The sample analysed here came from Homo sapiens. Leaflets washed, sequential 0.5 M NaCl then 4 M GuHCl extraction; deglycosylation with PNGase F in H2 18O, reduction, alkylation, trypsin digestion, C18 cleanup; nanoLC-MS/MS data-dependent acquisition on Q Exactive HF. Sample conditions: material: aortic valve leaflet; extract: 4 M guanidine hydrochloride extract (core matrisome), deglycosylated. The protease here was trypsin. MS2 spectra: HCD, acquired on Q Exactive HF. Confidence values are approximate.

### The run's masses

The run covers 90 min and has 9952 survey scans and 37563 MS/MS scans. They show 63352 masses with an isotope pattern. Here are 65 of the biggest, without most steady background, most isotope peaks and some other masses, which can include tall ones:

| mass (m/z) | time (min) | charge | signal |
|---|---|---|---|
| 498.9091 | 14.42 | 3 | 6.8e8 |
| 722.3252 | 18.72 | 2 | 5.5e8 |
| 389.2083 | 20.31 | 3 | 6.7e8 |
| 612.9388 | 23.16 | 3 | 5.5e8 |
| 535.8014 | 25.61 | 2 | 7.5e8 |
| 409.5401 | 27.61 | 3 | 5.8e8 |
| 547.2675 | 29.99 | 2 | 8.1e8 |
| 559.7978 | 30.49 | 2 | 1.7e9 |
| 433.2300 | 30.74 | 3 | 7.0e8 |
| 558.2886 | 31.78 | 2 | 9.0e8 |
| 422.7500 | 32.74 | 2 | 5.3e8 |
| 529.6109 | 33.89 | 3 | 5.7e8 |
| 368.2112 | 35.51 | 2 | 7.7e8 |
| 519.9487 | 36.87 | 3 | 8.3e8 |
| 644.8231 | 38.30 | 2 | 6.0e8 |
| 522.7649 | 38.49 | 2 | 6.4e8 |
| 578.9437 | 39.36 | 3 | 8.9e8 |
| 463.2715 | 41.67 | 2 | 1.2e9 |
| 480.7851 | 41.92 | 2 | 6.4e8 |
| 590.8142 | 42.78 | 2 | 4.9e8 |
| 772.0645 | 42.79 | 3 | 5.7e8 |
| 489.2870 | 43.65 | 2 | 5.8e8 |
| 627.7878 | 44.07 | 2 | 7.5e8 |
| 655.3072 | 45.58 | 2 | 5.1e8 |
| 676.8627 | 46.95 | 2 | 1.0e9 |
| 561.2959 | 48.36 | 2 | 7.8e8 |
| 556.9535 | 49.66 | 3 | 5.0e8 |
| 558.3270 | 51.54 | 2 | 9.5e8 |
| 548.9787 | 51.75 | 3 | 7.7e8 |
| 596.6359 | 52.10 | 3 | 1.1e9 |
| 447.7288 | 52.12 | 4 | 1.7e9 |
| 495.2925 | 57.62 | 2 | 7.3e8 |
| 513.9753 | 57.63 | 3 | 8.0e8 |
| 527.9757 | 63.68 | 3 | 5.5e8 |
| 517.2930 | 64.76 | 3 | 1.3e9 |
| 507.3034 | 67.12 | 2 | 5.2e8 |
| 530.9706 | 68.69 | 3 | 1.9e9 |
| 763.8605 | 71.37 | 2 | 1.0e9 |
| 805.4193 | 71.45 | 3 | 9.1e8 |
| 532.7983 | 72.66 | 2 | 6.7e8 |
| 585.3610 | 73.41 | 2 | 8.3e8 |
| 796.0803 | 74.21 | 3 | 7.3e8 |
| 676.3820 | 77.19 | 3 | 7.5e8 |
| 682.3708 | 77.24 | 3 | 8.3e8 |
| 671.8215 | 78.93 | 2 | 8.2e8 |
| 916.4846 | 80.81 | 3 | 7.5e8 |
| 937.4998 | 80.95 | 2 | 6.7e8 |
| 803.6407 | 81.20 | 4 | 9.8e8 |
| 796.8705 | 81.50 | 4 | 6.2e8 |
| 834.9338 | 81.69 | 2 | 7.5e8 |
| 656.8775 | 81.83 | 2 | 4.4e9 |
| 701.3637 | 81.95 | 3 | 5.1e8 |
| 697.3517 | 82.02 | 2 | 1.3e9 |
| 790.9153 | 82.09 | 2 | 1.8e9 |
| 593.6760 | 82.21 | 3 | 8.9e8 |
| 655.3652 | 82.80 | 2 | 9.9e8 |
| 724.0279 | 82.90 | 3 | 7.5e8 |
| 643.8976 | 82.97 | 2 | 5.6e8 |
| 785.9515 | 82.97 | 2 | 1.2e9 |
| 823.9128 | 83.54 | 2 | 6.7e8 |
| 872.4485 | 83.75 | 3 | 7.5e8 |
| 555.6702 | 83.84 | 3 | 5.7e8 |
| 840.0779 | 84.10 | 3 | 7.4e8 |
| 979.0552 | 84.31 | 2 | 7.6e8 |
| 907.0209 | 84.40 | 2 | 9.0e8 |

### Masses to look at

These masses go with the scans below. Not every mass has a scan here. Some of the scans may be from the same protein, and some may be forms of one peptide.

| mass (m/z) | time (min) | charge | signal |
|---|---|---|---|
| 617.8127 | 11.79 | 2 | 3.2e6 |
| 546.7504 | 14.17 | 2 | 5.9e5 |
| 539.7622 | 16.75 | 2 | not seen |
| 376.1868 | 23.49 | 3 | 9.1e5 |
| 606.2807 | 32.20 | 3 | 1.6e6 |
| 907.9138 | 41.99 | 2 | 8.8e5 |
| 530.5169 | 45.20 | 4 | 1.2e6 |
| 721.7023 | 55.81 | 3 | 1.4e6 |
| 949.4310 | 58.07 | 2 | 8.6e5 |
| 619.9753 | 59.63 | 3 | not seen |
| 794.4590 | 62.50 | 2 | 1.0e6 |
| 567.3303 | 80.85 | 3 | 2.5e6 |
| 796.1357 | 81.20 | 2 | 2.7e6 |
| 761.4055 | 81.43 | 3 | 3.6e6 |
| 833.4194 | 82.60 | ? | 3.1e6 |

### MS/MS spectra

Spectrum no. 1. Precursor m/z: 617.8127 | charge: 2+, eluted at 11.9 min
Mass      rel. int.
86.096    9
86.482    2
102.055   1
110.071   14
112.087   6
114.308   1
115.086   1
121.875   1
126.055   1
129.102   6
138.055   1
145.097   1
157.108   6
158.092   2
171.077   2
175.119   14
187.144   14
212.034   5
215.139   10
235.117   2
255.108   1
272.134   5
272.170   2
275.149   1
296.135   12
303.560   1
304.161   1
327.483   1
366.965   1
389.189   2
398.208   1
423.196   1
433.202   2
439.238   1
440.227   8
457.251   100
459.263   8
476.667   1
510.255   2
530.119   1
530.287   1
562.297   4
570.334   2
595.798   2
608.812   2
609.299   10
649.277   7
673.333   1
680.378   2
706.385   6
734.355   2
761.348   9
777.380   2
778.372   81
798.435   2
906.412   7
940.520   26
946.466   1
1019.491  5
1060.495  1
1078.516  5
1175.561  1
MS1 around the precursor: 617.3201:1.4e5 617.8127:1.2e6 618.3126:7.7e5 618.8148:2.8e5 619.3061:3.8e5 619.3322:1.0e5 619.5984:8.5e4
Fragment assignments:
y(1) 175.12
y(4) 457.25
y(6) 673.33
y(9) 1078.52
b(4) 562.30
b(6) 778.37
b(8) 946.47
b(9) 1060.50
y(1)-H2O 157.11
y(1)-NH3 158.09
y(2)-NH3 272.13
y(4)-H2O 439.24
y(4)-NH3 440.23
b(6)-NH3 761.35
precursor-H2O^2 608.81
precursor-NH3^2 609.30
L/I immonium 86.10
E immonium 102.06
R-NH3 immonium 112.09
Best hit: RYIETDPANR
P(correct): 99%
Competing matches: nothing close

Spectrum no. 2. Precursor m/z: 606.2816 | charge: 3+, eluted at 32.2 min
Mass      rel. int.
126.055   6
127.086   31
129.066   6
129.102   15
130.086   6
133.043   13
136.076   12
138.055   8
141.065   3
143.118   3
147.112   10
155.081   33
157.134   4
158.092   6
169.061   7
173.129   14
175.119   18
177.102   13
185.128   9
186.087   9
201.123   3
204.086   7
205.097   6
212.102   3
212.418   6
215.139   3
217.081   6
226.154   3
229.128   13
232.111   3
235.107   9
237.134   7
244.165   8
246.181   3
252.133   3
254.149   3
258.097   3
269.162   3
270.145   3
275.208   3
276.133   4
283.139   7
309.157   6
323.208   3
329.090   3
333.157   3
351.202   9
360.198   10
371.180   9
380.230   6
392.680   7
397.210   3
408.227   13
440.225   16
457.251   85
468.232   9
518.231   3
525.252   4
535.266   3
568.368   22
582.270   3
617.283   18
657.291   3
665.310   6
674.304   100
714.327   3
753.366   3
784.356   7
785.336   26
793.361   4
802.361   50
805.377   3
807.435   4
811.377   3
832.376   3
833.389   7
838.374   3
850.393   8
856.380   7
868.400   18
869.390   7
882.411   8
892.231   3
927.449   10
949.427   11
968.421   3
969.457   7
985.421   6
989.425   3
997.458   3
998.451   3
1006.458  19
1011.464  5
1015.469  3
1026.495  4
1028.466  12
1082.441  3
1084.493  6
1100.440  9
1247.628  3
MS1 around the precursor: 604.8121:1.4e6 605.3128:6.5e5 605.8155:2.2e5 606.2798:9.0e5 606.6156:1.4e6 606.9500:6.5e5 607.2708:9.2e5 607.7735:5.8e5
Fragment assignments:
y(1) 175.12
y(3) 360.20
y(4) 457.25
y(4)^2 229.13
y(5) 617.28
y(6) 674.30
y(7) 802.36
y(8) 949.43
y(9) 1006.46
b(2) 155.08
b(3) 252.13
b(4) 309.16
b(5) 408.23
y(1)-NH3 158.09
y(4)-NH3 440.23
y(7)-NH3 785.34
y(9)-NH3 989.43
a(2) 127.09
a(5) 380.23
internal GF-CO 177.10
internal QG 186.09
internal GF 205.10
internal PGV 254.15
internal FQ 276.13
internal PGQ 283.14
internal QGF 333.16
internal PPGV 351.20
C(cam) immonium 133.04
Best hit: GPPGVN[Deamidated]GTQGFQGC[Carbamidomethyl]PGQR via the M+2 peak
P(correct): 85%
Competing matches: GPPGVNGTQ[Deamidated]GFQGC[Carbamidomethyl]PGQR via the M+2 peak, 5%

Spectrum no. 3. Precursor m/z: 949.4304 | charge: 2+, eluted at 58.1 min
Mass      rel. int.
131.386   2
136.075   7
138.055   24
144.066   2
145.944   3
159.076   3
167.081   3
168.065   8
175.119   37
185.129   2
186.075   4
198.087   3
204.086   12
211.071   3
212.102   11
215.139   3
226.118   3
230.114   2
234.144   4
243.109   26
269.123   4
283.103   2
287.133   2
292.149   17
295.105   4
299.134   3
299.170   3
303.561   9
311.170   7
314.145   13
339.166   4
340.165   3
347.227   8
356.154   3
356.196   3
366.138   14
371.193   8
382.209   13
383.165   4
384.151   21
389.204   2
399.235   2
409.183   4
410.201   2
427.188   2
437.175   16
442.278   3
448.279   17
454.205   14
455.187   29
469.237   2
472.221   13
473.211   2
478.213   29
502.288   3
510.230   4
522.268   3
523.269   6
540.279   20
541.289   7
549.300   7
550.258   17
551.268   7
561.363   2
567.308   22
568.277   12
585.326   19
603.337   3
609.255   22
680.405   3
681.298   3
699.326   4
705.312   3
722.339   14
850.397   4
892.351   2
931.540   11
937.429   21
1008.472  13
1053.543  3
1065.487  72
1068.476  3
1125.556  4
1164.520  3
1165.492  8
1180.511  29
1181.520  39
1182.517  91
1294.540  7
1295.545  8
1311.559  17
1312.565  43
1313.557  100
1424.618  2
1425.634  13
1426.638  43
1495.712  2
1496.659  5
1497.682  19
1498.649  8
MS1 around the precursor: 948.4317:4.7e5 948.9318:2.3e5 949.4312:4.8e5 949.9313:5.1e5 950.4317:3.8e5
Fragment assignments: nothing assigned
Best hit: unidentified

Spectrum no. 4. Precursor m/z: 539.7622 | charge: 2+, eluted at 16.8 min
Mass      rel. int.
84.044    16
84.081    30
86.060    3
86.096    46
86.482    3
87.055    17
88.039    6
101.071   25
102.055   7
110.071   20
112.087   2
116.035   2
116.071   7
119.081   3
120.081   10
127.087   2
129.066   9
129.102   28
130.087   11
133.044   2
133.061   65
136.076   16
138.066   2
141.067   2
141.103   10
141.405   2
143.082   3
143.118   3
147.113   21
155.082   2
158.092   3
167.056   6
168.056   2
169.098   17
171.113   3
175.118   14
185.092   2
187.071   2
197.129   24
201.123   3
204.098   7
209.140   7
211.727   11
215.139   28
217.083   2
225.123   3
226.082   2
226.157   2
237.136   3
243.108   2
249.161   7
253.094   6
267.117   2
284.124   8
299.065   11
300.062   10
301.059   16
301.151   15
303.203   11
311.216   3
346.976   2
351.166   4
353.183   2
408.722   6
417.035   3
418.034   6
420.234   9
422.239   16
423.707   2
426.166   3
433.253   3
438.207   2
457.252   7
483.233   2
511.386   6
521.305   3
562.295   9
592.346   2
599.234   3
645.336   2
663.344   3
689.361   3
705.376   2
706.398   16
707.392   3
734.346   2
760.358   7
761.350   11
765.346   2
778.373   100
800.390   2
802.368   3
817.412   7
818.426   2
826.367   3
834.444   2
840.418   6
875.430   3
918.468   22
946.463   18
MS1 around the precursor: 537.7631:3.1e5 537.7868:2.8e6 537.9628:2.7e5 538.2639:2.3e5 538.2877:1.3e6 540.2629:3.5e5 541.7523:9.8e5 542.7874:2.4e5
Against scan 1, this peptide measures about 156.10 Da lighter. Shared peaks include that scan's b(4), b(6) and b(8). Shifted by that mass: scan 1's y(4) to 301.15 (y(3) here).
Fragment assignments:
y(1) 133.06
y(2) 204.10
y(3) 301.15
b(3) 433.25
b(4) 562.30
b(5) 663.34
b(6) 778.37
b(7) 875.43
b(8) 946.46
y(1)-NH3 116.04
y(2)-NH3 187.07
y(3)-NH3 284.12
b(5)-H2O 645.34
b(6)-H2O 760.36
b(6)-NH3 761.35
a(8) 918.47
E-H2O immonium 84.04
L/I immonium 86.10
N immonium 87.06
D immonium 88.04
E immonium 102.06
R-NH3 immonium 112.09
Y immonium 136.08
Best hit: RYIETDPAN
P(correct): 99%
Competing matches: nothing close

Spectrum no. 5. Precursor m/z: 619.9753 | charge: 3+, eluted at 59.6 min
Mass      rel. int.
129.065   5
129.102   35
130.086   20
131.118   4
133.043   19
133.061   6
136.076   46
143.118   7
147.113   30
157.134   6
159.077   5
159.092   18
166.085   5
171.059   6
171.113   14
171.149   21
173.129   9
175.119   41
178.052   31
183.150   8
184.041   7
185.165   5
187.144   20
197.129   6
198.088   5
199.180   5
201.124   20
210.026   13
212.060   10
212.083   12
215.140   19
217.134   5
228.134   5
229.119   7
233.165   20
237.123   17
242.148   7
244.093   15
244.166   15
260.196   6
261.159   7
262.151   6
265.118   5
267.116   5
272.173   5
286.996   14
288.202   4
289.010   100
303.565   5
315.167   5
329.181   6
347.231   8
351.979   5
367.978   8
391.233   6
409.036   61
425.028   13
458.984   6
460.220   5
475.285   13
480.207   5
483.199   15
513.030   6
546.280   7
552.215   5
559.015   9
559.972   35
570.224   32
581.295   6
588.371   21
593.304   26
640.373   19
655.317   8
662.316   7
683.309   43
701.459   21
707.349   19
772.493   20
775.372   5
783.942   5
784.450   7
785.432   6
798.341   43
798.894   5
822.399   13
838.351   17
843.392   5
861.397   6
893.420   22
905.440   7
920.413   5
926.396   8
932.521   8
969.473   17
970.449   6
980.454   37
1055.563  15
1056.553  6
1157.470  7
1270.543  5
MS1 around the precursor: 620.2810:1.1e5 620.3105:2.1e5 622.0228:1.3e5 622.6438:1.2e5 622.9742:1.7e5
Fragment assignments:
y(1) 147.11
y(2) 260.20
y(3) 347.23
y(4) 475.29
y(5) 588.37
y(6) 701.46
y(7) 772.49
y(8) 932.52
b(5) 483.20
b(6) 570.22
b(7) 683.31
b(8) 798.34
b(9) 926.40
b(11) 1157.47
b(12) 1270.54
y(1)-H2O 129.10
y(1)-NH3 130.09
b(6)-H2O 552.22
a(7) 655.32
internal IQS 329.18
C(cam) immonium 133.04
Best hit: GN[Ammonia-loss]RGDSIDQC[Carbamidomethyl]ALIQSIK
P(correct): 70%
Competing matches: nothing close

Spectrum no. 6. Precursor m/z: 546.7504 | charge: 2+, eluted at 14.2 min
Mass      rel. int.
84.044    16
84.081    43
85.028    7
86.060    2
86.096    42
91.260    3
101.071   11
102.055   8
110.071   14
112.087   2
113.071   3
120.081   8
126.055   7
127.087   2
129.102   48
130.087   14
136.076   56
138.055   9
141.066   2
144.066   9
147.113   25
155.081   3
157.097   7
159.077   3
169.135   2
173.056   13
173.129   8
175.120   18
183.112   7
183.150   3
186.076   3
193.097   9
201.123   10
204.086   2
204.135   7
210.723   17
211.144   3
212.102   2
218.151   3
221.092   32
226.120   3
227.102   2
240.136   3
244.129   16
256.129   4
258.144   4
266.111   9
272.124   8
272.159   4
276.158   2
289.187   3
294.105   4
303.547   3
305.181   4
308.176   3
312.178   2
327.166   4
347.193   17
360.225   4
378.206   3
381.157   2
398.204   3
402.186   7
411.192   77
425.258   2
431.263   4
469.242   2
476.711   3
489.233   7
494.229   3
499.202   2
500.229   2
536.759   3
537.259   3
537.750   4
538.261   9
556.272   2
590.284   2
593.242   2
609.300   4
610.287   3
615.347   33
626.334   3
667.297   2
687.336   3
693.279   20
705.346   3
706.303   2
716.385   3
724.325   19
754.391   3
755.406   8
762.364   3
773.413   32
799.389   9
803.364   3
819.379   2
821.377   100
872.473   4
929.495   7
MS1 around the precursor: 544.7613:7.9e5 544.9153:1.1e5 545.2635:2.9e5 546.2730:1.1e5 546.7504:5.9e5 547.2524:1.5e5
Fragment assignments:
y(1) 147.11
y(2) 204.14
y(3) 305.18
y(6) 610.29
y(7) 667.30
y(8) 724.33
y(9) 821.38
y(9)^2 411.19
y(11)^2 489.23
b(2) 173.06
b(3) 272.12
y(1)-H2O 129.10
y(1)-NH3 130.09
y(9)-H2O 803.36
y(9)-H2O^2 402.19
a(3) 244.13
precursor-H2O^2 537.75
internal PGG 212.10
K-NH3 immonium 84.08
Best hit: DGVPGGPGETGK + a sodium ion in place of a proton (+21.982 Da) (site open)
P(correct): 90%
Competing matches: nothing close

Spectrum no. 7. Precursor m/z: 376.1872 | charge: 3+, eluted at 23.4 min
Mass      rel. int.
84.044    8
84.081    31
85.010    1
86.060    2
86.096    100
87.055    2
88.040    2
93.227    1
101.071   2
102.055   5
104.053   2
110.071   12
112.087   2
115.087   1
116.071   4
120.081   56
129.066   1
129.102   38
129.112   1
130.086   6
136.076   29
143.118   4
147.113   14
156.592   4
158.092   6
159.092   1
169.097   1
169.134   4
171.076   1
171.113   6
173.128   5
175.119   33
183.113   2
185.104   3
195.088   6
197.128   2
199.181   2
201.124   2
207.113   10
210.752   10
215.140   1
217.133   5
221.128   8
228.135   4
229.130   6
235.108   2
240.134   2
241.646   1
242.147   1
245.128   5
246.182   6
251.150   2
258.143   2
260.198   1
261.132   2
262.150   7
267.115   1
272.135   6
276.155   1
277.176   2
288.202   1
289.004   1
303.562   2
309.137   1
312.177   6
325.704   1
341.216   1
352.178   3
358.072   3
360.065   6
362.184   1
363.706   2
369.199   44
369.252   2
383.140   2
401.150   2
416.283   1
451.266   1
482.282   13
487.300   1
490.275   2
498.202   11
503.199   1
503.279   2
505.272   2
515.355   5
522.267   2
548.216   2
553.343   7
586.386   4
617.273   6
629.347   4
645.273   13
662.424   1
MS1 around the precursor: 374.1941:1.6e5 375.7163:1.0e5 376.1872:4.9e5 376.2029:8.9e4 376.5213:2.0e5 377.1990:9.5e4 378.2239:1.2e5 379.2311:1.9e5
Fragment assignments:
y(1) 175.12
y(2) 312.18
y(2)^2 156.59
y(3) 369.20
y(3)^2 185.10
y(4) 482.28
y(4)^2 241.65
y(5) 629.35
y(6)^2 363.71
b(3) 401.15
b(4) 498.20
b(5) 645.27
y(1)-NH3 158.09
y(3)-NH3 352.18
b(3)-H2O 383.14
a(5) 617.27
internal LG-CO 143.12
internal LG 171.11
internal GH 195.09
internal PF-CO 217.13
internal EK-H2O 240.13
internal PF 245.13
internal EK 258.14
E-H2O immonium 84.04
K-NH3 immonium 84.08
L/I immonium 86.10
E immonium 102.06
H immonium 110.07
R-NH3 immonium 112.09
F immonium 120.08
R immonium 129.11
Best hit: C[Pyro-carbamidomethyl]EKPFLGHR
P(correct): 70%
Competing matches: nothing close

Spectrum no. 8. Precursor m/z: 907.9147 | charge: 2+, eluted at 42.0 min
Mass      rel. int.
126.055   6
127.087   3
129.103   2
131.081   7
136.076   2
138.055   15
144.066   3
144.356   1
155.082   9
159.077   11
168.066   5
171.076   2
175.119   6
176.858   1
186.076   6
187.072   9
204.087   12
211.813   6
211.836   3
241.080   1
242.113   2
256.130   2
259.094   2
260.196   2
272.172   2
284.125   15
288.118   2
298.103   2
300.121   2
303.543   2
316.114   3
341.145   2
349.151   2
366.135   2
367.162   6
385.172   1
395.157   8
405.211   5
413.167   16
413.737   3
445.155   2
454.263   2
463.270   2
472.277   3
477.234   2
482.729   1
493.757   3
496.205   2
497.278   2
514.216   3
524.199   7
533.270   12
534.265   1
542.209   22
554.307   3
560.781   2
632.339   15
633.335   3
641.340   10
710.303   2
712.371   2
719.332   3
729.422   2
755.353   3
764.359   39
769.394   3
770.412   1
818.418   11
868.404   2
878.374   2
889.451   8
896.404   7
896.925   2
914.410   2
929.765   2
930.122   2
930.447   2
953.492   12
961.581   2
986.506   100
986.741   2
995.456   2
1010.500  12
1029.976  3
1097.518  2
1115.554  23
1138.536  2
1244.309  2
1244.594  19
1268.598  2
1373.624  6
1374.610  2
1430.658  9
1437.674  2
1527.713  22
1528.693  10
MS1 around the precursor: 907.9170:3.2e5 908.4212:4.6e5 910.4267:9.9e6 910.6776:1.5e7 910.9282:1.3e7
Fragment assignments:
y(1) 175.12
y(3) 405.21
y(4) 533.27
y(5) 632.34
y(6) 818.42
y(7) 889.45
y(8) 986.51
y(8)^2 493.76
y(9) 1115.55
y(10) 1244.59
y(11) 1373.62
y(12) 1430.66
y(13) 1527.71
y(13)^2 764.36
b(2) 159.08
b(3) 288.12
b(4) 385.17
y(13)-H2O^2 755.35
b(4)-H2O 367.16
a(2) 131.08
internal PG-CO 127.09
internal PG 155.08
internal GE 187.07
internal EE-H2O 241.08
internal EE 259.09
internal EPG 284.13
internal GEE-H2O 298.10
internal GEE 316.11
internal EPGE 413.17
internal GEEE 445.16
internal PGEEE 542.21
Best hit: SAEPGEEEPAWVQTER
P(correct): 99%
Competing matches: nothing close

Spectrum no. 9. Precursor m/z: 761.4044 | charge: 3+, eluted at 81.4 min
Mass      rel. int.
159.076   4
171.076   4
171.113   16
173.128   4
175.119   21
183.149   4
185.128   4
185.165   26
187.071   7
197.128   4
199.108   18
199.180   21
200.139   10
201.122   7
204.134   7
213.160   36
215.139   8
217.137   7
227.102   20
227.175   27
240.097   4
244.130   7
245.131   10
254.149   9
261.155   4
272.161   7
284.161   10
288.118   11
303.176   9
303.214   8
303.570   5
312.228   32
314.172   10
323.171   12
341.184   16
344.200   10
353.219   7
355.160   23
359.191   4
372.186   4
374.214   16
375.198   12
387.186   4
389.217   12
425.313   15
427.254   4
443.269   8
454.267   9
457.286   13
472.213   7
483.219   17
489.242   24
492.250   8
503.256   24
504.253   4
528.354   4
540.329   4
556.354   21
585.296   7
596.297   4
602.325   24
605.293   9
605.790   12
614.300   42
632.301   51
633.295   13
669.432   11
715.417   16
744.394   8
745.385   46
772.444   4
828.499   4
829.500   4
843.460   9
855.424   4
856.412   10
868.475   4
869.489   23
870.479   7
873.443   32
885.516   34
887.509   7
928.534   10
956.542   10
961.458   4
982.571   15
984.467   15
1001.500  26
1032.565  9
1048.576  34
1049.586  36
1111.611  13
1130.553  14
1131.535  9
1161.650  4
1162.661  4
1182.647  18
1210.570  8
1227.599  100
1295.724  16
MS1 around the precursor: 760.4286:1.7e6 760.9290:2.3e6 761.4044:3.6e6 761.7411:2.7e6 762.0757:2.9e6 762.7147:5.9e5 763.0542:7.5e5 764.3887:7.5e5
Fragment assignments:
y(1) 175.12
y(2) 303.18
y(3) 374.21
y(4) 503.26
y(5) 632.30
y(6) 745.39
y(7) 873.44
y(8) 1001.50
y(9) 1130.55
y(10) 1227.60
y(10)^2 614.30
b(2) 213.16
b(3) 312.23
b(4) 425.31
b(5) 556.35
b(6) 669.43
b(9) 956.54
y(7)-H2O 855.42
y(7)-NH3 856.41
y(8)-NH3 984.47
y(8)-H2O^2 492.25
y(10)-NH3 1210.57
y(10)-H2O^2 605.29
y(10)-NH3^2 605.79
a(2) 185.17
a(5) 528.35
internal TG 159.08
internal GE 187.07
internal VP 197.13
internal PE-CO 199.11
internal LT 215.14
internal LM-CO 217.14
internal PE 227.10
internal LM 245.13
internal LTG-H2O 254.15
internal LTG 272.16
internal TGE 288.12
internal VLM 344.20
internal PEQ 355.16
internal TGEV 387.19
internal VVLM 443.27
internal VLML 457.29
internal PEQQ 483.22
Best hit: IVVLMLTGEVPEQQLEEAQR
P(correct): 99%
Competing matches: nothing close

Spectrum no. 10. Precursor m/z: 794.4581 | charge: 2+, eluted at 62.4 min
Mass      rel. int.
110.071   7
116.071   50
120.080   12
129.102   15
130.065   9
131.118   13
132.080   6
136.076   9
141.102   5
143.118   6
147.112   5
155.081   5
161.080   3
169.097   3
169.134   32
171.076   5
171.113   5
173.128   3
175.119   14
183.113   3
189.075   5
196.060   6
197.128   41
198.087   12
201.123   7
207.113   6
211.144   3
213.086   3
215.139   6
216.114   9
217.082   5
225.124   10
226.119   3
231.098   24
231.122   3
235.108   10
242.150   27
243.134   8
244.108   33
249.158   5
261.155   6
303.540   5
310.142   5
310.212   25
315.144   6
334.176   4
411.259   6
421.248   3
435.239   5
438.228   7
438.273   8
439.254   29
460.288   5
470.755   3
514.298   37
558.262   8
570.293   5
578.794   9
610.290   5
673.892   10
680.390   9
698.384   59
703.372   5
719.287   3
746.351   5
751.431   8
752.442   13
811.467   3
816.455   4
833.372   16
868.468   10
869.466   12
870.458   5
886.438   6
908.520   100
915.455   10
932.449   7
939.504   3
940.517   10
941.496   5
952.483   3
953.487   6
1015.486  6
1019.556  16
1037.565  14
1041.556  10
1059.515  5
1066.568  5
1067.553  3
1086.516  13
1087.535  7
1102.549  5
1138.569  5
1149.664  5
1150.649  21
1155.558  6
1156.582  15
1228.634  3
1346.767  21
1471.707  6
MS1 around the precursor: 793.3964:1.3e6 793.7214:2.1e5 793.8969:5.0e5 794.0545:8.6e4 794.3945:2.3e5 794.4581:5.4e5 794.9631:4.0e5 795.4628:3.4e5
Fragment assignments:
y(1) 147.11
y(3) 261.16
y(6) 514.30
y(8) 698.38
y(9) 811.47
y(10) 908.52
y(11) 1037.57
y(12) 1150.65
y(14) 1346.77
y(14)^2 673.89
b(2) 242.15
b(4) 438.27
y(1)-H2O 129.10
y(11)-H2O 1019.56
b(2)-NH3 225.12
b(4)-NH3 421.25
internal PVL 310.21
internal PVLQ[Deamidated] 439.25
Best hit: LQPVLQ[Deamidated]PLPSPGVGGK
P(correct): 99%
Competing matches: nothing close

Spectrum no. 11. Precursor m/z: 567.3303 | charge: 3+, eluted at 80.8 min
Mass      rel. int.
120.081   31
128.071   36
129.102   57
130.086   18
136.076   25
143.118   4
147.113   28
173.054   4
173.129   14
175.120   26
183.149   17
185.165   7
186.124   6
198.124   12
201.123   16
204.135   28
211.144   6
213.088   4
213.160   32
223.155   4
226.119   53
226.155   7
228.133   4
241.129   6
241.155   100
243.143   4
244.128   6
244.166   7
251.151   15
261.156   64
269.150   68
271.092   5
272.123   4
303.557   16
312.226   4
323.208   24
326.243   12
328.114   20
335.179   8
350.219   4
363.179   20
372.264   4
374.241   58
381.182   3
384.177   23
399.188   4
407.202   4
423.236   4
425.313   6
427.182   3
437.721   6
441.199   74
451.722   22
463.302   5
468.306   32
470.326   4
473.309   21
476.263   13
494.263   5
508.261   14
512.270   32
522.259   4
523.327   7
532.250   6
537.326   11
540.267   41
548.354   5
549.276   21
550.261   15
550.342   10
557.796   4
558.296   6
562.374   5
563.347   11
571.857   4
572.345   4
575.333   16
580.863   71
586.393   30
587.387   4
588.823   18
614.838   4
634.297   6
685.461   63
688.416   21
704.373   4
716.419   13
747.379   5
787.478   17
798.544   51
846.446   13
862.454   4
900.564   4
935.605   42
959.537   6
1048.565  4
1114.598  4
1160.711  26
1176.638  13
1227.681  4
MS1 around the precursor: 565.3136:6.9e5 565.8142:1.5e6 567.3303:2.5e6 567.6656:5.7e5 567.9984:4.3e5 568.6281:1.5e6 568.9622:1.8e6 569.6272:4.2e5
Fragment assignments:
y(1) 147.11
y(2) 204.14
y(3) 261.16
y(4) 374.24
y(5) 473.31
y(6) 586.39
y(7) 685.46
y(8) 798.54
y(9) 935.61
y(9)^2 468.31
y(11) 1160.71
y(11)^2 580.86
y(14)^2 716.42
b(2) 269.15
b(3) 384.18
b(4) 441.20
b(5) 540.27
b(8)^2 451.72
b(9)^2 508.26
b(10) 1114.60
b(10)^2 557.80
b(11) 1227.68
y(1)-H2O 129.10
y(1)-NH3 130.09
y(2)-H2O 186.12
y(3)-H2O 243.14
y(3)-NH3 244.13
y(11)-NH3^2 572.35
b(5)-H2O 522.26
a(2) 241.16
a(5) 512.27
internal DG 173.05
internal LV-CO 185.17
internal PQ-CO 198.12
internal LV 213.16
internal HL-CO 223.16
internal PQ 226.12
internal LGG 228.13
internal HL 251.15
internal DGV 272.12
internal VLV 312.23
internal LVL 326.24
internal HLV 350.22
internal PQH 363.18
internal LVLV 425.31
internal HLVL 463.30
internal PQHL 476.26
internal PQHLV 575.33
internal PQHLVL 688.42
Best hit: [Delta:H(2)C(2)]-IEDGVPQHLVLVLGGK
P(correct): 80%
Competing matches: nothing close

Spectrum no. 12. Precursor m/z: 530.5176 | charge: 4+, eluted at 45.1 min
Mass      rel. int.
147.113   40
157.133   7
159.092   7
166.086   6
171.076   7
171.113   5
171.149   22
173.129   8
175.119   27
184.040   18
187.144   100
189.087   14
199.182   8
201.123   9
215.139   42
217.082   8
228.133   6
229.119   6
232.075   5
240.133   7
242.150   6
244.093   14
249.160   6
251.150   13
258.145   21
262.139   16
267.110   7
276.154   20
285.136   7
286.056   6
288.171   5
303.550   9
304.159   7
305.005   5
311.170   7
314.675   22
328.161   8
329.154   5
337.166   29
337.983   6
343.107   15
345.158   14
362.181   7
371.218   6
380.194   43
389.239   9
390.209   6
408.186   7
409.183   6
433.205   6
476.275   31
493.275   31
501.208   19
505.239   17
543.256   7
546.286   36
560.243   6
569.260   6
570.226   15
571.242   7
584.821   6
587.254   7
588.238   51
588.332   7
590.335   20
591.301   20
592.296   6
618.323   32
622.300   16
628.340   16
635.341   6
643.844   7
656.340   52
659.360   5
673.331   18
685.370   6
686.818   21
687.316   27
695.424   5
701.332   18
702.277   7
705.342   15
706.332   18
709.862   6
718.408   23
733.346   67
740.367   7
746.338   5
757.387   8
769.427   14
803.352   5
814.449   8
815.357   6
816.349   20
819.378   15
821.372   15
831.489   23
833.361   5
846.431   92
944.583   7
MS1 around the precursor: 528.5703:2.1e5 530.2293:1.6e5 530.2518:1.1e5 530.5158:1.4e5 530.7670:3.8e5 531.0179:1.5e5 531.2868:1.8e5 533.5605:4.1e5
Fragment assignments:
y(1) 147.11
y(2) 262.14
y(6) 718.41
y(7) 831.49
y(8) 944.58
y(10)^2 588.33
y(12)^2 709.86
b(3) 329.15
b(5) 501.21
b(6) 588.24
b(7) 701.33
b(8) 816.35
y(11)-NH3^2 643.84
b(6)-H2O 570.23
a(6) 560.24
a(7) 673.33
Best hit: GN[Deamidated]RGDSIDQC[Carbamidomethyl]ALIQSIKDK
P(correct): 95%
Competing matches: nothing close

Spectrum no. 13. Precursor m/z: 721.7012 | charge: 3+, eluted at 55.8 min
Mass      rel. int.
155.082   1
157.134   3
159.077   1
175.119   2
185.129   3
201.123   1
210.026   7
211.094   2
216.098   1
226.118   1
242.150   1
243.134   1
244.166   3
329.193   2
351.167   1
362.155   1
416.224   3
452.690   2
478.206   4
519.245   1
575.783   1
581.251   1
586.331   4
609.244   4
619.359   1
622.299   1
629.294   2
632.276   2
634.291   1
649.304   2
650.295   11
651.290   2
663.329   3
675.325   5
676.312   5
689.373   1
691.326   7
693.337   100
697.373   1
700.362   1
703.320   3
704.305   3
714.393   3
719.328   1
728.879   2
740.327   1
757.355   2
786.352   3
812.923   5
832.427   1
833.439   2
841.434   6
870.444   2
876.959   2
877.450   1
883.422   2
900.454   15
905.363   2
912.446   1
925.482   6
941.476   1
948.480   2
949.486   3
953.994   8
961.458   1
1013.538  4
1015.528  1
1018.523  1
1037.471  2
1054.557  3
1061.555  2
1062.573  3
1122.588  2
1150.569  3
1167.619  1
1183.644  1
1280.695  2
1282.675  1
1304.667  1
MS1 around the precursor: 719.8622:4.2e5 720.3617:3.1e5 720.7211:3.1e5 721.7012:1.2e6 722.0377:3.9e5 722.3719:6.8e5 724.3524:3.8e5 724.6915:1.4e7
Fragment assignments: nothing assigned
Best hit: unknown

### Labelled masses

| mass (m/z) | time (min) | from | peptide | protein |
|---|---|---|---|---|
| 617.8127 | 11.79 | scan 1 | RYIETDPANR | GSN |
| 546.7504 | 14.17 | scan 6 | DGVPGGPGETGK + a sodium ion in place of a proton (+21.982 Da) (site open) | COL6A3 |
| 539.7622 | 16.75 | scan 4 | RYIETDPAN | GSN |
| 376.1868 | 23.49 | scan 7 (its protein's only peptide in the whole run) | C[Pyro-carbamidomethyl]EKPFLGHR (uncertain) | LIMS1 (or a close relative), if the peptide is right (rests on one peptide) |
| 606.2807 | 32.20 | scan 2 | GPPGVN[Deamidated]GTQGFQGC[Carbamidomethyl]PGQR via the M+2 peak | COL6A3 |
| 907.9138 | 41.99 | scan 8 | SAEPGEEEPAWVQTER | RCN3 |
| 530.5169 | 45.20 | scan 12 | GN[Deamidated]RGDSIDQC[Carbamidomethyl]ALIQSIKDK | COL6A3 |
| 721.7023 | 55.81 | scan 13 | unassigned | - |
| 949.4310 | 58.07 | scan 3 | unassigned | - |
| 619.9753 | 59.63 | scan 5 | GN[Ammonia-loss]RGDSIDQC[Carbamidomethyl]ALIQSIK (uncertain) | COL6A3, if the peptide is right |
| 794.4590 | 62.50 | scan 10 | LQPVLQ[Deamidated]PLPSPGVGGK | COL6A3 |
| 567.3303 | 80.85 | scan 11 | [Delta:H(2)C(2)]-IEDGVPQHLVLVLGGK (uncertain) | COL6A3, if the peptide is right |
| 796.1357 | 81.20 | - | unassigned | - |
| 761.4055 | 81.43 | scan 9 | IVVLMLTGEVPEQQLEEAQR | COL6A3 |
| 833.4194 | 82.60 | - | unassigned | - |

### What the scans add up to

- Scans 1 and 4: 2 peptides of Gelsolin (GSN, P06396). These scans cover residues 729-738 of its 782 residues.
- Scans 2, 6, 9, 10 and 12: 5 peptides of Collagen alpha-3(VI) chain (COL6A3, P12111). These scans cover residues 1216-1231, 2074-2091, 2185-2196, 2368-2386 and 2738-2757 of its 3177 residues. Scans 5 and 11 may belong here too.